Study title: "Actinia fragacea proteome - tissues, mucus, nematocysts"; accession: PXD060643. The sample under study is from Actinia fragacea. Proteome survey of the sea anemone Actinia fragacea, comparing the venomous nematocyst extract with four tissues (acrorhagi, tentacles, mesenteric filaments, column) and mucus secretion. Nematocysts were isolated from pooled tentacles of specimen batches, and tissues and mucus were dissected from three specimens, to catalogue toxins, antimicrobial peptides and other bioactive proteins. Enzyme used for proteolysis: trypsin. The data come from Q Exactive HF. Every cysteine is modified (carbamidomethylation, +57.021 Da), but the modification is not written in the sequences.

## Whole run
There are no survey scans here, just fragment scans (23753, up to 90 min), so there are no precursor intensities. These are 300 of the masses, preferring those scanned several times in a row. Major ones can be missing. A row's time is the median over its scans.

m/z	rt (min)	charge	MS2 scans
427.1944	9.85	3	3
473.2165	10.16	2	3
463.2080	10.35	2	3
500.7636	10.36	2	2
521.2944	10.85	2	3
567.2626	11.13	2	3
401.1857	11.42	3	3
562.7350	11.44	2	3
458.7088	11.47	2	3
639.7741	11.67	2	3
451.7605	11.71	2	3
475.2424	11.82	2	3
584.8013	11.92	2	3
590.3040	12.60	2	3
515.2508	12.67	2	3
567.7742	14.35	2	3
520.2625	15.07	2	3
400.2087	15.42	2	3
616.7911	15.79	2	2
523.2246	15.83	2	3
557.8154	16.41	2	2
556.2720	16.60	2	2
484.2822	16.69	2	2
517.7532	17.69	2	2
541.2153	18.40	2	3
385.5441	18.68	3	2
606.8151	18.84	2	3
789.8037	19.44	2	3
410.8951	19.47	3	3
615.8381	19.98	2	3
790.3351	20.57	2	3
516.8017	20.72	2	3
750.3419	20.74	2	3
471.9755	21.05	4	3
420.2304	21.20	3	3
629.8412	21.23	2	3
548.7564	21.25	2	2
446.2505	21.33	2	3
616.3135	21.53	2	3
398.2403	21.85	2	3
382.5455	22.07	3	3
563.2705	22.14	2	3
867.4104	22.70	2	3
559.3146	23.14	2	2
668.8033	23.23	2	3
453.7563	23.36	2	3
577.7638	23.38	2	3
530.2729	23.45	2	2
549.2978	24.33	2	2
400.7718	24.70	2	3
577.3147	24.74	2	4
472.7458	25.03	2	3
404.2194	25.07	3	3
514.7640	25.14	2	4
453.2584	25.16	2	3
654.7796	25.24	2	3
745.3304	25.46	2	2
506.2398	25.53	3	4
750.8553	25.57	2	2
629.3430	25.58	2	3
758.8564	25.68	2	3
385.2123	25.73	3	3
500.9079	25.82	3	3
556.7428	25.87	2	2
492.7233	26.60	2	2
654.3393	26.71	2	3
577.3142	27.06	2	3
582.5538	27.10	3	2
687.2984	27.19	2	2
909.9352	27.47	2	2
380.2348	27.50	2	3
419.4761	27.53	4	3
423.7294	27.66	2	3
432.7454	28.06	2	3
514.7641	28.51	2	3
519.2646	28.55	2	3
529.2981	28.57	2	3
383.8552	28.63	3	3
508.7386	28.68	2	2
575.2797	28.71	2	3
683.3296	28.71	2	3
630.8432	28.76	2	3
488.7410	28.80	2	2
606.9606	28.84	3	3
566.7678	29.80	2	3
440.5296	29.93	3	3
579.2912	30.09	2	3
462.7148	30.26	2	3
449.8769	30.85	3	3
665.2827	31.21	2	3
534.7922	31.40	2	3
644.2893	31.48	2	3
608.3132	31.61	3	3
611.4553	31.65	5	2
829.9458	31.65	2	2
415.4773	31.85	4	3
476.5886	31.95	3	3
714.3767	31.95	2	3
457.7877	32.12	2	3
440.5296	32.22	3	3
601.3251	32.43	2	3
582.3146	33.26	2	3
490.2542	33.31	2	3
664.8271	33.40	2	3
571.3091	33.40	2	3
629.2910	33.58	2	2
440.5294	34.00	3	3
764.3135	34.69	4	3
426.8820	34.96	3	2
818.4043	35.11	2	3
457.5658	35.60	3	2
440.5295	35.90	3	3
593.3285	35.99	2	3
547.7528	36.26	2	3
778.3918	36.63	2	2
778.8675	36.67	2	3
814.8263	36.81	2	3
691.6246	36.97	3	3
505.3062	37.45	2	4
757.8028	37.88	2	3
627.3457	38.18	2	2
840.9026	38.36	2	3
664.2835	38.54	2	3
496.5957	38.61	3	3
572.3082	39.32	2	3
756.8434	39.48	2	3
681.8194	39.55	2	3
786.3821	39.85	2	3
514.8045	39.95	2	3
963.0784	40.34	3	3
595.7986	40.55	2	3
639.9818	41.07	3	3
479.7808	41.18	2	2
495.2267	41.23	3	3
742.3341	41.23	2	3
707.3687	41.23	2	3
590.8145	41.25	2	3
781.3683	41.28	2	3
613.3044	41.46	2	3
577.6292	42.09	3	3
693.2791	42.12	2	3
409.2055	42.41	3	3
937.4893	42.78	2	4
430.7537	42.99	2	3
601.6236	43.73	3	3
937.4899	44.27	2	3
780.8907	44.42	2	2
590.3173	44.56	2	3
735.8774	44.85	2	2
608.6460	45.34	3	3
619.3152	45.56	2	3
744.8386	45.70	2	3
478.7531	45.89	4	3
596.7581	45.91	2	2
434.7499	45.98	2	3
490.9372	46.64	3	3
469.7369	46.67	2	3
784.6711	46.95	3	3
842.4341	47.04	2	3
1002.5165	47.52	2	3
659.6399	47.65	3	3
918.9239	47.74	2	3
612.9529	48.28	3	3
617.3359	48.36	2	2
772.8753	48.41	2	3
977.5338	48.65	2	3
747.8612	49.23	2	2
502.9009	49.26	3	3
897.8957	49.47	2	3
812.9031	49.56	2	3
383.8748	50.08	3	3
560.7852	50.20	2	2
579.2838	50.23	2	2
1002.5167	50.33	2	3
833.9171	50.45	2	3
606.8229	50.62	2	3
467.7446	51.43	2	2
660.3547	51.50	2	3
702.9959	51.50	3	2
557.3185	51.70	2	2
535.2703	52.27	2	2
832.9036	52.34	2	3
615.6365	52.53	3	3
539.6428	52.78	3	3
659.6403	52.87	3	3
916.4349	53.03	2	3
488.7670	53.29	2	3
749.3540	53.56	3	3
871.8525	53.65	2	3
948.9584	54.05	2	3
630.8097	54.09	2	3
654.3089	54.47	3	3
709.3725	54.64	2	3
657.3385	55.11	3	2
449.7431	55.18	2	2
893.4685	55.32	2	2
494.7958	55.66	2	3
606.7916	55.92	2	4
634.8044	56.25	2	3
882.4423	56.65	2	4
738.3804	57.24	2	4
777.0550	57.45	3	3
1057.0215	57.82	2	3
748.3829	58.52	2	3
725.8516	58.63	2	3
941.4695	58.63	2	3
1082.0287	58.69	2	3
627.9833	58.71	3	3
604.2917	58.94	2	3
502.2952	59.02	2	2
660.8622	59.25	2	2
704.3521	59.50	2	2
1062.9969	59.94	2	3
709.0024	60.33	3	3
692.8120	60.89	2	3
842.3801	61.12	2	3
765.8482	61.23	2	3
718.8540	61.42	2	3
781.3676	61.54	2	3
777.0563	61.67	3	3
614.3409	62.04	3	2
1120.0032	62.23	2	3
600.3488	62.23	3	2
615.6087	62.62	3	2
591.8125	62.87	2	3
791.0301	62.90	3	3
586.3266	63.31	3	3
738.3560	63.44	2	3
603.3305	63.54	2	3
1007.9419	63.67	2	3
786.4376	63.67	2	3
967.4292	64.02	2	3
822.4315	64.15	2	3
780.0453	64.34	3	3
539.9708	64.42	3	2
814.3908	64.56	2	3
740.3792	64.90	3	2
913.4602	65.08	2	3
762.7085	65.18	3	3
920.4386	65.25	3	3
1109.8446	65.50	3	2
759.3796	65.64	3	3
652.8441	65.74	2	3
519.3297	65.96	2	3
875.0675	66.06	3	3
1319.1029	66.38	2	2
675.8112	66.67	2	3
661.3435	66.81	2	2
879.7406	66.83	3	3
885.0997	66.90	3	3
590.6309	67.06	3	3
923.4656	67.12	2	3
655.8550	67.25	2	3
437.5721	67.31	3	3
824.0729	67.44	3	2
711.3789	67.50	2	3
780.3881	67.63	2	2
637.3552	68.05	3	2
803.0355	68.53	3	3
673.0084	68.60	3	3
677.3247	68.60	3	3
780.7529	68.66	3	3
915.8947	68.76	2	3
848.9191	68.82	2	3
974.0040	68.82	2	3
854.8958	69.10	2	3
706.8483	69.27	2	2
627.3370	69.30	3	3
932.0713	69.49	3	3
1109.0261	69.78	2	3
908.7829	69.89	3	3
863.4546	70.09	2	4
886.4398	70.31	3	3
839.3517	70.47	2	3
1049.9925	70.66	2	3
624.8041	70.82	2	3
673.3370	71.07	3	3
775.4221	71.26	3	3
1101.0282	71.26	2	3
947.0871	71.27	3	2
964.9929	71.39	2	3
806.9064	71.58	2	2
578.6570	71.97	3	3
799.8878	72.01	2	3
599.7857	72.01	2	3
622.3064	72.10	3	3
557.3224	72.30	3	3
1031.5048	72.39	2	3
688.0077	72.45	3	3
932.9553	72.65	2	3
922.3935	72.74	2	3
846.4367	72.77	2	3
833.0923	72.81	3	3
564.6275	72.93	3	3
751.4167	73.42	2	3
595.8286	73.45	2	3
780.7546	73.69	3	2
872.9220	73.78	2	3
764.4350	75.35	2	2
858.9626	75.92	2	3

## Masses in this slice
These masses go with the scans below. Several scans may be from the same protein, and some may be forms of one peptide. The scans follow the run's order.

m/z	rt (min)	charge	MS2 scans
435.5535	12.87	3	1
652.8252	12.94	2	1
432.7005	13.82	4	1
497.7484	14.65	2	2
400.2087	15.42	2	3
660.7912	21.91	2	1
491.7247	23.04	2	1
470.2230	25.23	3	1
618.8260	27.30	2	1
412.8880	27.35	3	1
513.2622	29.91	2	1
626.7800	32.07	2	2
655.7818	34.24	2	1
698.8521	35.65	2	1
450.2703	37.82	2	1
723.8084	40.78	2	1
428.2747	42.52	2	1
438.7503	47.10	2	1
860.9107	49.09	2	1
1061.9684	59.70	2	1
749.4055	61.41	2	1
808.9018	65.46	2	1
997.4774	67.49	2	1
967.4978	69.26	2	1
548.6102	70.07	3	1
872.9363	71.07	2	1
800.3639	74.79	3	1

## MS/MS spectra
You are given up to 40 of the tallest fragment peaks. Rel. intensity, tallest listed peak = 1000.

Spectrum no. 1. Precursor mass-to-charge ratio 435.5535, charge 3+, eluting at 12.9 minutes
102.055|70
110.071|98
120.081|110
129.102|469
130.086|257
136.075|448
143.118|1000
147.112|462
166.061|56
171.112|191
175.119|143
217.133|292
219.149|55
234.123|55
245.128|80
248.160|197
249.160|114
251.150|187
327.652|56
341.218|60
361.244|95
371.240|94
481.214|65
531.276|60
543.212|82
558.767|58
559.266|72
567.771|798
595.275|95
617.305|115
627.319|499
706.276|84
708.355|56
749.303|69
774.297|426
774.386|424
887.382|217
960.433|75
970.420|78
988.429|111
Suggested sequence: AVGSNDREDLTK (confidence 90%)
Source protein: Protein-glutamine gamma-glutamyltransferase K-like (LOC116308161, A0A6P8JCY6, Actinia tenebrosa)
Peak identities:
147.112 y(1)+
248.160 y(2)+
361.244 y(3)+
567.771 y(10)++
617.305 y(11)++
171.112 b(2)+
129.102 y(1)-H2O+
130.086 y(1)-NH3+
558.767 y(10)-H2O++
143.118 a(2)+
102.055 Imm-E
559.266 y(10)-H2O++ isotope

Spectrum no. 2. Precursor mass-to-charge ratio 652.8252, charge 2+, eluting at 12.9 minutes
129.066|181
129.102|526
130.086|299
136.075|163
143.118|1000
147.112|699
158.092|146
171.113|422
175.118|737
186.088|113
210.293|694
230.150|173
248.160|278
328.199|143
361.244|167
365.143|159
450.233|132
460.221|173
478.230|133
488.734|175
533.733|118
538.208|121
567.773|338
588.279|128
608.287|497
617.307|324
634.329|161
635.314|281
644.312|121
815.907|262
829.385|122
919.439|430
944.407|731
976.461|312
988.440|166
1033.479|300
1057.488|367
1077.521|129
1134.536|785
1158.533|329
The same neutral mass as scan 1, in a different charge state and at about the same time. Recurring here: that scan's b(2)+, y(1)+, y(2)+, y(3)+, y(10)++ and y(11)++.
Suggested sequence: AVGSNDREDLTK (confidence 98%)
Source protein: Protein-glutamine gamma-glutamyltransferase K-like (LOC116308161, A0A6P8JCY6, Actinia tenebrosa)
Peak identities:
147.112 y(1)+
248.160 y(2)+
361.244 y(3)+
1077.521 y(9)+
1134.536 y(10)+
567.773 y(10)++
617.307 y(11)++
171.113 b(2)+
829.385 b(8)+
944.407 b(9)+
1057.488 b(10)+
1158.533 b(11)+
129.102 y(1)-H2O+
130.086 y(1)-NH3+
230.150 y(2)-H2O+
143.118 a(2)+
644.312 parent-NH3++

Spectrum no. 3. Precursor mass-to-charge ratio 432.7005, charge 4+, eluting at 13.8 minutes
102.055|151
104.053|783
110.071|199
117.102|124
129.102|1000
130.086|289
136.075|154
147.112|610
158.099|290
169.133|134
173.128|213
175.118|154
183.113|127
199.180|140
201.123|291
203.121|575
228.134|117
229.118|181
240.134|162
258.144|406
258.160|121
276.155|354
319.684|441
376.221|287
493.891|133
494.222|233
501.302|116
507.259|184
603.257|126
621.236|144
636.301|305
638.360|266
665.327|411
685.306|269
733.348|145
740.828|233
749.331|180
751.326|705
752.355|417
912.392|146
Suggested sequence: MVQEAEKYKDDDEK (confidence 90%)
Source protein: Heat shock cognate 71 kDa protein (LOC116288647, A0A6P8HFH9, Actinia tenebrosa)
Peak identities:
147.112 y(1)+
276.155 y(2)+
621.236 y(5)+
749.331 y(6)+
912.392 y(7)+
685.306 y(11)++
129.102 y(1)-H2O+
130.086 y(1)-NH3+
258.144 y(2)-H2O+
740.828 y(12)-NH3++
203.121 a(2)+
102.055 Imm-E
104.053 Imm-M
136.075 Imm-Y

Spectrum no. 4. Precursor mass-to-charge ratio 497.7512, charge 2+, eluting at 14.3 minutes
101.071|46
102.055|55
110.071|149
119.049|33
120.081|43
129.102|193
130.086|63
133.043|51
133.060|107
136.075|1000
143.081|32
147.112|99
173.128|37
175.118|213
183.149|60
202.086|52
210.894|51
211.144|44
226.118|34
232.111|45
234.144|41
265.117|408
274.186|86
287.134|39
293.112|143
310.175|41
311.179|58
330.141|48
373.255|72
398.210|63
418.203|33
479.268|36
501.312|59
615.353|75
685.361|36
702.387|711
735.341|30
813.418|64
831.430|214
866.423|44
Suggested sequence: YESNQVVR (confidence 99%)
Source protein: Trichohyalin-like isoform X1 (LOC116294883, A0A6P8I0M1, Actinia tenebrosa)
Peak identities:
175.118 y(1)+
274.186 y(2)+
373.255 y(3)+
501.312 y(4)+
615.353 y(5)+
702.387 y(6)+
831.430 y(7)+
293.112 b(2)+
685.361 y(6)-NH3+
813.418 y(7)-H2O+
265.117 a(2)+
330.141 int SNQ
101.071 Imm-Q
102.055 Imm-E
136.075 Imm-Y

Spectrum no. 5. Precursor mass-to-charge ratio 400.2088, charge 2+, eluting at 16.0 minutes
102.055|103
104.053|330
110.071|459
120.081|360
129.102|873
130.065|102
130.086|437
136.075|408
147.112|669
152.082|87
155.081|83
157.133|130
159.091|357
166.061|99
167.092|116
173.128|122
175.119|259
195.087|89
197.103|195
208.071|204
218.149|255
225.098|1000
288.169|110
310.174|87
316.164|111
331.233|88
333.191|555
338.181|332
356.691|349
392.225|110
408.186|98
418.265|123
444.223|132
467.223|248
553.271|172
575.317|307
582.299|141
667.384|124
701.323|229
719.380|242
Suggested sequence: SHLM(+15.99)PAK (confidence 80%)
Source protein: Phosphatidylinositol 3-kinase catalytic subunit type 3 (LOC116307928, A0A6P8J3D0, Actinia tenebrosa), if the peptide is right
Peak identities:
147.112 y(1)+
218.149 y(2)+
575.317 y(5)+
356.691 y(6)++
225.098 b(2)+
338.181 b(3)+
129.102 y(1)-H2O+
130.086 y(1)-NH3+
444.223 y(4)-H2O+
197.103 a(2)+
104.053 Imm-M
110.071 Imm-H

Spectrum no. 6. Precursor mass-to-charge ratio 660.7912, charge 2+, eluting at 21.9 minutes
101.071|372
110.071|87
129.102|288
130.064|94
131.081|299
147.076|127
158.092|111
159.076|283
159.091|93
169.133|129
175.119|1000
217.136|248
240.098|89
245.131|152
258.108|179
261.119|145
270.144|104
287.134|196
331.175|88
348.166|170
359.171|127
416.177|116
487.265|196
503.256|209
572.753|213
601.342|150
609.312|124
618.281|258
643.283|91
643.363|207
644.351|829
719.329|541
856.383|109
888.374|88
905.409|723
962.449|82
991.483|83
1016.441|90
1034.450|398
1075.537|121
Suggested sequence: SAQEWTDEQAR (confidence 90%)
Source protein: Uncharacterized protein LOC116307843 (LOC116307843, A0A6P8J252, Actinia tenebrosa)
Peak identities:
175.119 y(1)+
503.256 y(4)+
618.281 y(5)+
719.329 y(6)+
905.409 y(7)+
1034.450 y(8)+
159.076 b(2)+
287.134 b(3)+
416.177 b(4)+
158.092 y(1)-NH3+
888.374 y(7)-NH3+
1016.441 y(8)-H2O+
572.753 y(9)-H2O++
131.081 a(2)+
240.098 int QE-H2O
258.108 int QE
101.071 Imm-Q
159.091 Imm-W

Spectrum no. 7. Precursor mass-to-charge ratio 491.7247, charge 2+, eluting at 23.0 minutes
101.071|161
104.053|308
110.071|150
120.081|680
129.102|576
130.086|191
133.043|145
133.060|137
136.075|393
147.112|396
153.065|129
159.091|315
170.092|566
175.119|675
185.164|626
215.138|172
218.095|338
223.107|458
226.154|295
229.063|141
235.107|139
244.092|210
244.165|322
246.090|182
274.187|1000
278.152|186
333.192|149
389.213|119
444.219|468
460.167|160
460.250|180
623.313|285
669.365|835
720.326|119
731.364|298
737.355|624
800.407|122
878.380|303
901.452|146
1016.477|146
Suggested sequence: NMNYADVR (confidence 99%)
Source protein: alpha-L-fucosidase (LOC116289591, A0A6P8HA12, Actinia tenebrosa)
Peak identities:
175.119 y(1)+
274.187 y(2)+
389.213 y(3)+
460.250 y(4)+
623.313 y(5)+
737.355 y(6)+
246.090 b(2)+
720.326 y(6)-NH3+
229.063 b(2)-NH3+
218.095 a(2)+
104.053 Imm-M
136.075 Imm-Y

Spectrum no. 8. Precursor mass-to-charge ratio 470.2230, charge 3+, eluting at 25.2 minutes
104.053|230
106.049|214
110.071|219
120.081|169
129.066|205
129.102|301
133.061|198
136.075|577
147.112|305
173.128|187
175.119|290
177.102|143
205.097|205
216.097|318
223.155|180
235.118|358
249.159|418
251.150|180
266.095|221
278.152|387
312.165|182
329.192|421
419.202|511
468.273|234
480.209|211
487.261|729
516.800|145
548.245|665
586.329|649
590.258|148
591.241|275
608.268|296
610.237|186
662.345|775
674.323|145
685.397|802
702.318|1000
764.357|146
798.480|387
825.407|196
Suggested sequence: RFDEPGVQSDMK (confidence 99%)
Source protein: a variant or close relative of Heat shock cognate 71 kDa protein (LOC116288647, A0A6P8HFH9, Actinia tenebrosa)
Peak identities:
147.112 y(1)+
278.152 y(2)+
480.209 y(4)+
608.268 y(5)+
764.357 y(7)+
419.202 b(3)+
548.245 b(4)+
702.318 b(6)+
129.102 y(1)-H2O+
590.258 y(5)-H2O+
591.241 y(5)-NH3+
674.323 a(6)+
104.053 Imm-M
120.081 Imm-F
Likely also present: TNCPHIVVGTPGR (3+), giving y(1)+ 175.119, b(2)+ 216.097, y(3)+ 329.192, y(5)+ 487.261, y(6)+ 586.329, b(5)+ 610.237, y(7)+ 685.397, y(8)+ 798.480

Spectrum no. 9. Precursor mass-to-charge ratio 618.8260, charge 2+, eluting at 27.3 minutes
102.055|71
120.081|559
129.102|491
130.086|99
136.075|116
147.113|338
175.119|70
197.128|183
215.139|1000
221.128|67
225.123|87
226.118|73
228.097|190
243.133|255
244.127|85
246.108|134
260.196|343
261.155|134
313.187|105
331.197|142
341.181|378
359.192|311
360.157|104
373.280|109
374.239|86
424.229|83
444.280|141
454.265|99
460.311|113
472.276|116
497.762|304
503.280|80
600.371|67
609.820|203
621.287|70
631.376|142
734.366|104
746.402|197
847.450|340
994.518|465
Suggested sequence: EIFTDKELNK (confidence 99%)
Source protein: Heat shock cognate 71 kDa protein (LOC116288647, A0A6P8HFH9, Actinia tenebrosa)
Peak identities:
147.113 y(1)+
261.155 y(2)+
374.239 y(3)+
503.280 y(4)+
631.376 y(5)+
746.402 y(6)+
847.450 y(7)+
424.229 y(7)++
994.518 y(8)+
497.762 y(8)++
243.133 b(2)+
734.366 b(6)+
129.102 y(1)-H2O+
130.086 y(1)-NH3+
244.127 y(2)-NH3+
225.123 b(2)-H2O+
102.055 a(1)+
215.139 a(2)+
609.820 parent-H2O++
120.081 Imm-F

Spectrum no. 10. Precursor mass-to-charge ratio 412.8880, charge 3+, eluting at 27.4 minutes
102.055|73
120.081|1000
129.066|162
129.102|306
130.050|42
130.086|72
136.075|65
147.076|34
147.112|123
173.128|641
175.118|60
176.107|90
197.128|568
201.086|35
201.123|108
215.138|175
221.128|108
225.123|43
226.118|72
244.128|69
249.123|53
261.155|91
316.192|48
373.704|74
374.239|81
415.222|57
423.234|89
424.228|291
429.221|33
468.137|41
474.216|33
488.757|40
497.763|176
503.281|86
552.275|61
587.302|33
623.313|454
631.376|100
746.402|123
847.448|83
Same neutral mass as scan 9, at another charge and at about the same time. Shared peaks include scan 9's y(2)+, y(3)+, y(4)+, y(5)+, y(6)+, y(7)+, y(7)++ and y(8)++.
Suggested sequence: EIFTDKELNK (confidence 99%)
Source protein: Heat shock cognate 71 kDa protein (LOC116288647, A0A6P8HFH9, Actinia tenebrosa)
Peak identities:
147.112 y(1)+
261.155 y(2)+
374.239 y(3)+
503.281 y(4)+
631.376 y(5)+
316.192 y(5)++
746.402 y(6)+
373.704 y(6)++
847.448 y(7)+
424.228 y(7)++
497.763 y(8)++
488.757 b(8)++
129.102 y(1)-H2O+
130.086 y(1)-NH3+
244.128 y(2)-NH3+
415.222 y(7)-H2O++
225.123 b(2)-H2O+
102.055 a(1)+
215.138 a(2)+
221.128 int FT-CO
249.123 int FT
474.216 int TDKE
120.081 Imm-F

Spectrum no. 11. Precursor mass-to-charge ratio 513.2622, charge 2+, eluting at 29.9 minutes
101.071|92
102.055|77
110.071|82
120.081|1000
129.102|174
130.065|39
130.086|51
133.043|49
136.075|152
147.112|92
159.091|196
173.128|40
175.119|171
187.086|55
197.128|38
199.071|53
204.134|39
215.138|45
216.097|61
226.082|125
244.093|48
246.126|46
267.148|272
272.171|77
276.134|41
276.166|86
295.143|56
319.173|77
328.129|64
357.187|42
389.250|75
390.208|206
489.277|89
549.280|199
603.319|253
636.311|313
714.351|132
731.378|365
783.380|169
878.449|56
Suggested sequence: FFQNVAGSR (confidence 99%)
Source protein: Diacylglycerol kinase (LOC116296629, A0A6P8HYQ5, Actinia tenebrosa)
Peak identities:
175.119 y(1)+
319.173 y(3)+
390.208 y(4)+
489.277 y(5)+
603.319 y(6)+
731.378 y(7)+
878.449 y(8)+
295.143 b(2)+
636.311 b(5)+
714.351 y(7)-NH3+
357.187 y(7)-H2O++
267.148 a(2)+
216.097 int AGS
276.134 int FQ
101.071 Imm-Q
120.081 Imm-F

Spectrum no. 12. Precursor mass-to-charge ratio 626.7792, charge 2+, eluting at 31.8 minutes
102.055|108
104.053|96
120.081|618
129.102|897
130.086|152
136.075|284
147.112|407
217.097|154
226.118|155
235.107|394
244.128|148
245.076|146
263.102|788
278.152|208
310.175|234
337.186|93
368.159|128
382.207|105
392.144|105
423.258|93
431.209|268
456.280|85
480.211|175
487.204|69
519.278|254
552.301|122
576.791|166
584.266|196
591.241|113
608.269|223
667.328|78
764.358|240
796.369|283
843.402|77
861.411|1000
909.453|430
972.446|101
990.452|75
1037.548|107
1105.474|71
Against scan 8, the neutral mass is about 156.10 Da lighter. The peaks in common include that scan's y(1)+, y(2)+, y(4)+, y(5)+ and y(7)+. Shifted by that mass: that scan's b(3)+ to 263.102 (b(2)+ here), b(4)+ to 392.144 (b(3)+ here).
Suggested sequence: FDEPGVQSDMK (confidence 99%)
Source protein: a variant or close relative of Heat shock cognate 71 kDa protein (LOC116288647, A0A6P8HFH9, Actinia tenebrosa)
Peak identities:
147.112 y(1)+
278.152 y(2)+
480.211 y(4)+
608.269 y(5)+
764.358 y(7)+
861.411 y(8)+
431.209 y(8)++
990.452 y(9)+
1105.474 y(10)+
263.102 b(2)+
392.144 b(3)+
129.102 y(1)-H2O+
130.086 y(1)-NH3+
591.241 y(5)-NH3+
843.402 y(8)-H2O+
972.446 y(9)-H2O+
235.107 a(2)+
245.076 int DE
382.207 int PGVQ
584.266 int PGVQSD
102.055 Imm-E
104.053 Imm-M
120.081 Imm-F

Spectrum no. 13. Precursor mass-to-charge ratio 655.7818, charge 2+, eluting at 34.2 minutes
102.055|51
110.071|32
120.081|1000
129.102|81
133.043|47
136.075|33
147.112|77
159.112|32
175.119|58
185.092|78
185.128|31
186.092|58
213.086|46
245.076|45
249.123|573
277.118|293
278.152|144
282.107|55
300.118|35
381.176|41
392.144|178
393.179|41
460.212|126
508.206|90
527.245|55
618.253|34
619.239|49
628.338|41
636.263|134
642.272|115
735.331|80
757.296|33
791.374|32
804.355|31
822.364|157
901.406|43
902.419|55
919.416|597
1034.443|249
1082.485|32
Suggested sequence: not identified

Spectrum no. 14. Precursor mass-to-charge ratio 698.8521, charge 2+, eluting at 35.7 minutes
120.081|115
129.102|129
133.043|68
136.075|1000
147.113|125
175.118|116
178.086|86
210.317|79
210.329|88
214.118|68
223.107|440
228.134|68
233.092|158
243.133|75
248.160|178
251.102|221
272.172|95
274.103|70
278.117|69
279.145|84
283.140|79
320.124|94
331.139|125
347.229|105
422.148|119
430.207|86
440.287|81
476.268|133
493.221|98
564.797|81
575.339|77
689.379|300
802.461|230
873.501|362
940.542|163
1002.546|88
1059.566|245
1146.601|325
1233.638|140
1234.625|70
Suggested sequence: YSSGEALNVEVTK (confidence 99%)
Source protein: Trichohyalin-like isoform X1 (LOC116294883, A0A6P8I0M1, Actinia tenebrosa)
Peak identities:
147.113 y(1)+
248.160 y(2)+
347.229 y(3)+
476.268 y(4)+
575.339 y(5)+
689.379 y(6)+
802.461 y(7)+
873.501 y(8)+
1002.546 y(9)+
1059.566 y(10)+
1146.601 y(11)+
1233.638 y(12)+
251.102 b(2)+
129.102 y(1)-H2O+
564.797 y(11)-H2O++
233.092 b(2)-H2O+
320.124 b(3)-H2O+
223.107 a(2)+
214.118 int NV
228.134 int LN
274.103 int SGE
136.075 Imm-Y

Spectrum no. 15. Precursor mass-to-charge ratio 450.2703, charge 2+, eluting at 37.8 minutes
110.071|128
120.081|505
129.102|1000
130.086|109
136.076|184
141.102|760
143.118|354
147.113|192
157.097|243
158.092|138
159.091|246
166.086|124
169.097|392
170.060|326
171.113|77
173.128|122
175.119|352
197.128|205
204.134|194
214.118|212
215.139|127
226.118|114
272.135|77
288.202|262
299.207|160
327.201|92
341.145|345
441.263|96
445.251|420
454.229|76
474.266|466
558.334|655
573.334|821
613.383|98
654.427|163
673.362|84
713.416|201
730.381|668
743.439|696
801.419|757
Suggested sequence: GVGIVGIER (confidence 99%)
Source protein: Vacuolar protein-sorting-associated protein 36 (LOC116304337, A0A6P8IUU2, Actinia tenebrosa)
Peak identities:
175.119 y(1)+
474.266 y(4)+
573.334 y(5)+
743.439 y(7)+
157.097 b(2)+
214.118 b(3)+
327.201 b(4)+
158.092 y(1)-NH3+
129.102 a(2)+
299.207 a(4)+
441.263 parent-H2O++

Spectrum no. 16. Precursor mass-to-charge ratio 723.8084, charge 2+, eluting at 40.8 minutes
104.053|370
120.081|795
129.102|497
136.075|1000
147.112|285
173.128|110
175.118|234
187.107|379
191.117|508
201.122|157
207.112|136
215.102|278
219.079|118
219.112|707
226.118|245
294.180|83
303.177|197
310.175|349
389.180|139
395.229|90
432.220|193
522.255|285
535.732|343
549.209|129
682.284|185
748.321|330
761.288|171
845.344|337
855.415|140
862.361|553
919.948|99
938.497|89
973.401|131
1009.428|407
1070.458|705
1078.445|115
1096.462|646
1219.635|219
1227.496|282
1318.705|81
Suggested sequence: FAMSFNSNDEQR picked at isotope +1 (confidence 99%)
Source protein: Brefeldin A-inhibited guanine nucleotide-exchange protein 1-like (LOC116287893, A0A6P8H241, Actinia tenebrosa)
Peak identities:
175.118 y(1)+
303.177 y(2)+
432.220 y(3)+
748.321 y(6)+
862.361 y(7)+
1009.428 y(8)+
1096.462 y(9)+
1227.496 y(10)+
219.112 b(2)+
1078.445 y(9)-H2O+
191.117 a(2)+
219.079 int MS
104.053 Imm-M
120.081 Imm-F

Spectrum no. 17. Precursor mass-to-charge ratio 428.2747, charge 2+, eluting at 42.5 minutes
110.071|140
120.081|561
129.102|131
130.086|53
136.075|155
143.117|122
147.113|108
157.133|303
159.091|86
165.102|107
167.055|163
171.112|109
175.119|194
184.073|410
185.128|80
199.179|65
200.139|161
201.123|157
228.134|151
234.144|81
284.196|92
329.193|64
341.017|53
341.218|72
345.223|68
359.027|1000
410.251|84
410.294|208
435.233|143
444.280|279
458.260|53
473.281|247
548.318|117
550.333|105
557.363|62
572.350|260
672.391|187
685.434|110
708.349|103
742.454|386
Suggested sequence: IGLVQIGR (confidence 99%)
Source protein: Bardet-Biedl syndrome 7 protein homolog (LOC116305782, A0A6P8IWU8, Actinia tenebrosa)
Peak identities:
175.119 y(1)+
345.223 y(3)+
473.281 y(4)+
572.350 y(5)+
685.434 y(6)+
742.454 y(7)+
171.112 b(2)+
284.196 b(3)+
143.117 a(2)+
341.218 int LVQ

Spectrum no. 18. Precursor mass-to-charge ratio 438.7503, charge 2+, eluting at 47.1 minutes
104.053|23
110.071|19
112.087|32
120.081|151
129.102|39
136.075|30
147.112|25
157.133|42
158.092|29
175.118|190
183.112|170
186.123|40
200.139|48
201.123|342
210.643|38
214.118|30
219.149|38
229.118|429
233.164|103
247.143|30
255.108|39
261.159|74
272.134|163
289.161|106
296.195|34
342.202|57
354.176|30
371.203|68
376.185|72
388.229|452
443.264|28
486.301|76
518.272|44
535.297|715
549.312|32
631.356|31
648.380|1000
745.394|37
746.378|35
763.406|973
Suggested sequence: IDLFVNR (confidence 99%)
Source protein: Transmembrane 9 superfamily member (LOC116292365, A0A6P8HI33, Actinia tenebrosa)
Peak identities:
175.118 y(1)+
289.161 y(2)+
388.229 y(3)+
535.297 y(4)+
648.380 y(5)+
763.406 y(6)+
229.118 b(2)+
342.202 b(3)+
158.092 y(1)-NH3+
272.134 y(2)-NH3+
371.203 y(3)-NH3+
518.272 y(4)-NH3+
631.356 y(5)-NH3+
745.394 y(6)-H2O+
746.378 y(6)-NH3+
201.123 a(2)+
186.123 int VN-CO
214.118 int VN
219.149 int FV-CO
233.164 int LF-CO
247.143 int FV
261.159 int LF
376.185 int DLF
112.087 Imm-R-NH3
120.081 Imm-F

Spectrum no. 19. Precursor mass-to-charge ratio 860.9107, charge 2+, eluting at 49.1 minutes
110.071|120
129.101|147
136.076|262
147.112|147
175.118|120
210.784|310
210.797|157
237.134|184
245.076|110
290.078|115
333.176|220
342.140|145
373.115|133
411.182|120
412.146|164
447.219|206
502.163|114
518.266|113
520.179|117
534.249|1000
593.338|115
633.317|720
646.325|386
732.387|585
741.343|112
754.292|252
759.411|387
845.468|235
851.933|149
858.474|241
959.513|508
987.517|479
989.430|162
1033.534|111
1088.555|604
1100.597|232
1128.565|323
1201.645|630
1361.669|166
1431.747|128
Suggested sequence: SGTNCLENLVVSNGEK (confidence 99%)
Source protein: Brefeldin A-inhibited guanine nucleotide-exchange protein 1-like (LOC116287893, A0A6P8H241, Actinia tenebrosa)
Peak identities:
147.112 y(1)+
333.176 y(3)+
447.219 y(4)+
534.249 y(5)+
633.317 y(6)+
732.387 y(7)+
845.468 y(8)+
959.513 y(9)+
1088.555 y(10)+
1201.645 y(11)+
1361.669 y(12)+
520.179 b(5)+
989.430 b(9)+
129.101 y(1)-H2O+
342.140 b(4)-H2O+

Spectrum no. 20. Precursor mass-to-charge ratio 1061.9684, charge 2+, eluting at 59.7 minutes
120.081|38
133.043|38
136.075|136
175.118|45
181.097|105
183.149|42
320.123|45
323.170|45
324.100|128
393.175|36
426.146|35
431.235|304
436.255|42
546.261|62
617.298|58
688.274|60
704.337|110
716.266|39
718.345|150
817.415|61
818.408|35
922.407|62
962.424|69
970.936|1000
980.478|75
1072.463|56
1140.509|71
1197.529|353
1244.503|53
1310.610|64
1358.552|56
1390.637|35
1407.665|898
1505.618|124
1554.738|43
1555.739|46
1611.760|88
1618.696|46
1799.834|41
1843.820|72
Suggested sequence: YCSTGFPIGCYVTADGQAR (confidence 99%)
Source protein: Transmembrane 9 superfamily member (LOC116292365, A0A6P8HI33, Actinia tenebrosa)
Peak identities:
175.118 y(1)+
431.235 y(4)+
546.261 y(5)+
617.298 y(6)+
718.345 y(7)+
817.415 y(8)+
980.478 y(9)+
1140.509 y(10)+
1197.529 y(11)+
1310.610 y(12)+
1407.665 y(13)+
704.337 y(13)++
1554.738 y(14)+
1611.760 y(15)+
1799.834 y(17)+
324.100 b(2)+
716.266 b(6)+
1390.637 y(13)-NH3+
688.274 a(6)+
393.175 int STGF
120.081 Imm-F
133.043 Imm-C(cam)
136.075 Imm-Y
1555.739 y(14)+ isotope

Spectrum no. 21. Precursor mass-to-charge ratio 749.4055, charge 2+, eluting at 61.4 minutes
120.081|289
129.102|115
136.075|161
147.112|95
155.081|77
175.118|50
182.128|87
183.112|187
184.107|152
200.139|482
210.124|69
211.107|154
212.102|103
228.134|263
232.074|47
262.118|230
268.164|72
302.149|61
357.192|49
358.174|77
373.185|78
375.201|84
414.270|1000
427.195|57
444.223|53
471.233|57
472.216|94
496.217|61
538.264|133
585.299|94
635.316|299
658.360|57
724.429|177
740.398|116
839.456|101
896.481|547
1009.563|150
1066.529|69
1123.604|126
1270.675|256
Suggested sequence: QVFNLGDGGPVPGLK (confidence 99%)
Source protein: Diacylglycerol kinase (LOC116296629, A0A6P8HYQ5, Actinia tenebrosa)
Peak identities:
147.112 y(1)+
414.270 y(4)+
724.429 y(8)+
839.456 y(9)+
896.481 y(10)+
1009.563 y(11)+
1123.604 y(12)+
1270.675 y(13)+
228.134 b(2)+
375.201 b(3)+
129.102 y(1)-H2O+
210.124 b(2)-H2O+
211.107 b(2)-NH3+
357.192 b(3)-H2O+
358.174 b(3)-NH3+
471.233 b(4)-H2O+
472.216 b(4)-NH3+
585.299 b(5)-NH3+
1066.529 b(11)-H2O+
200.139 a(2)+
740.398 parent-H2O++
155.081 int GP
212.102 int GGP
262.118 int FN
268.164 int PGL
120.081 Imm-F

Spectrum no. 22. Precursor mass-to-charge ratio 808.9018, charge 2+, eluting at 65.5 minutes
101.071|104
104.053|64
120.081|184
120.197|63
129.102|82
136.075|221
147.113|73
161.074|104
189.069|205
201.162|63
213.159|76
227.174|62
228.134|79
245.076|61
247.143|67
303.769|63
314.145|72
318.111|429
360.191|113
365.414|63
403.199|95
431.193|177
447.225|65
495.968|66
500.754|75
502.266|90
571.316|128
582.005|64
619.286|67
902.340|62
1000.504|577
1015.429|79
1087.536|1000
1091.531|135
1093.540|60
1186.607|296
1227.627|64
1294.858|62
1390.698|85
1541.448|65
Suggested sequence: GMELVSPEDLVNASR (confidence 90%)
Source protein: Vacuolar protein-sorting-associated protein 36 (LOC116304337, A0A6P8IUU2, Actinia tenebrosa)
Peak identities:
447.225 y(4)+
1000.504 y(9)+
500.754 y(9)++
1087.536 y(10)+
1186.607 y(11)+
189.069 b(2)+
318.111 b(3)+
431.193 b(4)+
161.074 a(2)+
403.199 a(4)+
213.159 int LV
245.076 int ED
104.053 Imm-M

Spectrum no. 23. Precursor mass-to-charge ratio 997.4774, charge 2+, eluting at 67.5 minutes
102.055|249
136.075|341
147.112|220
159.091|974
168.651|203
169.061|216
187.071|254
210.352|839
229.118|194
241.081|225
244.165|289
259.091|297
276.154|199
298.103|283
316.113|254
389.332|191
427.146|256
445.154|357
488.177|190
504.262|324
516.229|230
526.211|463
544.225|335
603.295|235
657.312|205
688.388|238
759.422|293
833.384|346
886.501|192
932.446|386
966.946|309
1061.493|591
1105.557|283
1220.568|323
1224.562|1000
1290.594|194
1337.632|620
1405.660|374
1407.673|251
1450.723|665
Suggested sequence: EGEEVLLYEVTETEEPK (confidence 99%)
Source protein: Trichohyalin-like isoform X1 (LOC116294883, A0A6P8I0M1, Actinia tenebrosa)
Peak identities:
147.112 y(1)+
244.165 y(2)+
603.295 y(5)+
833.384 y(7)+
932.446 y(8)+
1061.493 y(9)+
1224.562 y(10)+
1337.632 y(11)+
1450.723 y(12)+
187.071 b(2)+
316.113 b(3)+
445.154 b(4)+
544.225 b(5)+
657.312 b(6)+
169.061 b(2)-H2O+
298.103 b(3)-H2O+
427.146 b(4)-H2O+
526.211 b(5)-H2O+
102.055 a(1)+
516.229 a(5)+
229.118 int EV
241.081 int EE-H2O
259.091 int EE
136.075 Imm-Y

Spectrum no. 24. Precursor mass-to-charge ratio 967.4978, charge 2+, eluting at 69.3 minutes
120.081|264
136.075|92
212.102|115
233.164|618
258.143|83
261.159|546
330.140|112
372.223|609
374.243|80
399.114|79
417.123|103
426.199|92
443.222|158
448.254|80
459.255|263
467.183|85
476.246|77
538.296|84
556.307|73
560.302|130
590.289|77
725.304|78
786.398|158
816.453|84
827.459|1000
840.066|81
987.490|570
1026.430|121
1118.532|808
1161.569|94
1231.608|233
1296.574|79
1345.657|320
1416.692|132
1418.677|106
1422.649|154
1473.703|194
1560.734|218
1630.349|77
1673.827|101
Suggested sequence: FILSGANIMCPGLTSPGAK (confidence 99%)
Source protein: Malignant T-cell-amplified sequence 1-like (LOC116305776, A0A6P8IW77, Actinia tenebrosa)
Peak identities:
372.223 y(4)+
459.255 y(5)+
560.302 y(6)+
827.459 y(9)+
987.490 y(10)+
1118.532 y(11)+
1231.608 y(12)+
1345.657 y(13)+
1416.692 y(14)+
1473.703 y(15)+
1560.734 y(16)+
1673.827 y(17)+
261.159 b(2)+
374.243 b(3)+
816.453 b(8)+
258.143 y(3)-NH3+
233.164 a(2)+
330.140 int SGAN
120.081 Imm-F

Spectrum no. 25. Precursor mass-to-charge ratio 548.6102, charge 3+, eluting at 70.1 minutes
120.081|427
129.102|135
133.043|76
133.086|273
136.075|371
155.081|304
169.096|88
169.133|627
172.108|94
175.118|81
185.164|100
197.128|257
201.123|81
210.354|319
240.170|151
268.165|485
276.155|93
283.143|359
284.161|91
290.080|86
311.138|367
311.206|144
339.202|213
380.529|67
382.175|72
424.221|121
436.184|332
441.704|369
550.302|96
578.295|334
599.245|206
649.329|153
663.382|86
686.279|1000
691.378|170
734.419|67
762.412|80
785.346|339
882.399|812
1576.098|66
Suggested sequence: FYLPGLAPVSYCEK (confidence 99%)
Source protein: Transmembrane 9 superfamily member (LOC116292365, A0A6P8HI33, Actinia tenebrosa)
Peak identities:
276.155 y(2)+
436.184 y(3)+
599.245 y(4)+
686.279 y(5)+
785.346 y(6)+
882.399 y(7)+
441.704 y(7)++
311.138 b(2)+
424.221 b(3)+
578.295 b(5)+
691.378 b(6)+
762.412 b(7)+
129.102 y(1)-H2O+
283.143 a(2)+
550.302 a(5)+
663.382 a(6)+
734.419 a(7)+
155.081 int PG
169.096 int AP
169.133 int PV-CO
197.128 int PV
268.165 int LPG
284.161 int PVS
290.080 int CE
339.202 int PGLA
120.081 Imm-F
133.043 Imm-C(cam)
136.075 Imm-Y

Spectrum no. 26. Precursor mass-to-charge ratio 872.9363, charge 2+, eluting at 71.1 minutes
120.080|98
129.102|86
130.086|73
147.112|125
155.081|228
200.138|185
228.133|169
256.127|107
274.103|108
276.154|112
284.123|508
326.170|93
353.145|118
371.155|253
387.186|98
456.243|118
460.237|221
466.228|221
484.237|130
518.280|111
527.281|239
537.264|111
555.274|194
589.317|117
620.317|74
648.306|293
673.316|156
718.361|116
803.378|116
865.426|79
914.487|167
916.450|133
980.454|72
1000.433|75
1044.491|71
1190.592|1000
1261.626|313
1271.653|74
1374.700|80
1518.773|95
Suggested sequence: no confident match

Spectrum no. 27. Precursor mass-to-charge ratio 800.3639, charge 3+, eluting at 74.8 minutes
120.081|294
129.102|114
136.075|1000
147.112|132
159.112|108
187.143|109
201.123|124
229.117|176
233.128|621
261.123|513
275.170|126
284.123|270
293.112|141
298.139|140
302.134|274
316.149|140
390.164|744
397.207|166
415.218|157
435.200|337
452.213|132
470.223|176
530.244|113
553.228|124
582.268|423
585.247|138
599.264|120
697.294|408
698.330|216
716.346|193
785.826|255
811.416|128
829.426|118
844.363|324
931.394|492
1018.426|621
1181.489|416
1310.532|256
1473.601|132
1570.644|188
Suggested sequence: LDSVDSVIPYEYSSFDFCQK (confidence 99%)
Source protein: Transmembrane 9 superfamily member (LOC116292365, A0A6P8HI33, Actinia tenebrosa)
Peak identities:
147.112 y(1)+
275.170 y(2)+
435.200 y(3)+
582.268 y(4)+
697.294 y(5)+
844.363 y(6)+
931.394 y(7)+
1018.426 y(8)+
1181.489 y(9)+
1310.532 y(10)+
1473.601 y(11)+
1570.644 y(12)+
785.826 y(12)++
229.117 b(2)+
316.149 b(3)+
415.218 b(4)+
530.244 b(5)+
716.346 b(7)+
829.426 b(8)+
129.102 y(1)-H2O+
298.139 b(3)-H2O+
397.207 b(4)-H2O+
599.264 b(6)-H2O+
698.330 b(7)-H2O+
811.416 b(8)-H2O+
201.123 a(2)+
233.128 int PY-CO
261.123 int PY
284.123 int DSV-H2O
293.112 int YE
302.134 int DSV
390.164 int PYE
553.228 int PYEY
120.081 Imm-F
136.075 Imm-Y

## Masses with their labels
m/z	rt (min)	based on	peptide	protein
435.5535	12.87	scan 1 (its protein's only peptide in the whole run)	AVGSNDREDLTK	Protein-glutamine gamma-glutamyltransferase K-like (A0A6P8JCY6) (rests on one peptide)
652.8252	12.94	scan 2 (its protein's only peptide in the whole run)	AVGSNDREDLTK	Protein-glutamine gamma-glutamyltransferase K-like (A0A6P8JCY6) (rests on one peptide)
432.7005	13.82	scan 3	MVQEAEKYKDDDEK	Heat shock cognate 71 kDa protein (A0A6P8HFH9)
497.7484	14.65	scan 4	YESNQVVR	Trichohyalin-like isoform X1 (A0A6P8I0M1)
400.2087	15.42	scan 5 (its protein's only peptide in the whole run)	SHLM(+15.99)PAK (uncertain)	Phosphatidylinositol 3-kinase catalytic subunit type 3 (A0A6P8J3D0), if the peptide is right (rests on one peptide)
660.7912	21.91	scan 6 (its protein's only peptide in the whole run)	SAQEWTDEQAR	Uncharacterized protein LOC116307843 (A0A6P8J252) (rests on one peptide)
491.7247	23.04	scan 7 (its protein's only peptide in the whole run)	NMNYADVR	alpha-L-fucosidase (A0A6P8HA12) (rests on one peptide)
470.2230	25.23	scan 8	RFDEPGVQSDMK	a variant or close relative of Heat shock cognate 71 kDa protein (A0A6P8HFH9)
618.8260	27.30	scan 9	EIFTDKELNK	Heat shock cognate 71 kDa protein (A0A6P8HFH9)
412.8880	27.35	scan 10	EIFTDKELNK	Heat shock cognate 71 kDa protein (A0A6P8HFH9)
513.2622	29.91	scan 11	FFQNVAGSR	Diacylglycerol kinase (A0A6P8HYQ5)
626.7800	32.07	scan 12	FDEPGVQSDMK	a variant or close relative of Heat shock cognate 71 kDa protein (A0A6P8HFH9)
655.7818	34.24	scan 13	not assigned	-
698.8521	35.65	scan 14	YSSGEALNVEVTK	Trichohyalin-like isoform X1 (A0A6P8I0M1)
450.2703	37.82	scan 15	GVGIVGIER	Vacuolar protein-sorting-associated protein 36 (A0A6P8IUU2)
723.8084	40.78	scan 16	FAMSFNSNDEQR picked at isotope +1	Brefeldin A-inhibited guanine nucleotide-exchange protein 1-like (A0A6P8H241)
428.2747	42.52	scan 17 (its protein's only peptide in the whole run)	IGLVQIGR	Bardet-Biedl syndrome 7 protein homolog (A0A6P8IWU8) (rests on one peptide)
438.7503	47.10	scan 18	IDLFVNR	Transmembrane 9 superfamily member (A0A6P8HI33)
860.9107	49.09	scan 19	SGTNCLENLVVSNGEK	Brefeldin A-inhibited guanine nucleotide-exchange protein 1-like (A0A6P8H241)
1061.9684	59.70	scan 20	YCSTGFPIGCYVTADGQAR	Transmembrane 9 superfamily member (A0A6P8HI33)
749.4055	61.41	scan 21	QVFNLGDGGPVPGLK	Diacylglycerol kinase (A0A6P8HYQ5)
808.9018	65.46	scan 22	GMELVSPEDLVNASR	Vacuolar protein-sorting-associated protein 36 (A0A6P8IUU2)
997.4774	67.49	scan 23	EGEEVLLYEVTETEEPK	Trichohyalin-like isoform X1 (A0A6P8I0M1)
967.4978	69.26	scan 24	FILSGANIMCPGLTSPGAK	Malignant T-cell-amplified sequence 1-like (A0A6P8IW77)
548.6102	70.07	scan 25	FYLPGLAPVSYCEK	Transmembrane 9 superfamily member (A0A6P8HI33)
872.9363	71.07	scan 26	not assigned	-
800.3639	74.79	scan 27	LDSVDSVIPYEYSSFDFCQK	Transmembrane 9 superfamily member (A0A6P8HI33)

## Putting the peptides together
- Scans 3, 8, 9, 10 and 12: 4 peptides of Heat shock cognate 71 kDa protein (LOC116288647, A0A6P8HFH9, Actinia tenebrosa) or of its close relatives.
- Scans 4, 14 and 23: 3 peptides of Trichohyalin-like isoform X1 (LOC116294883, A0A6P8I0M1, Actinia tenebrosa). These scans cover residues 616-623, 635-651 and 656-668 of its 866 residues.
- Scans 11 and 21: 2 peptides of Diacylglycerol kinase (LOC116296629, A0A6P8HYQ5, Actinia tenebrosa). These scans cover residues 595-618 of its 943 residues.
- Scans 15 and 22: 2 peptides of Vacuolar protein-sorting-associated protein 36 (LOC116304337, A0A6P8IUU2, Actinia tenebrosa). These scans cover residues 154-162 and 279-293 of its 388 residues.
- Scans 16 and 19: 2 peptides of Brefeldin A-inhibited guanine nucleotide-exchange protein 1-like (LOC116287893, A0A6P8H241, Actinia tenebrosa). These scans cover residues 1606-1621 and 1814-1825 of its 1965 residues.
- Scans 18, 20, 25 and 27: 4 peptides of Transmembrane 9 superfamily member (LOC116292365, A0A6P8HI33, Actinia tenebrosa). These scans cover residues 23-36, 47-73 and 162-180 of its 651 residues.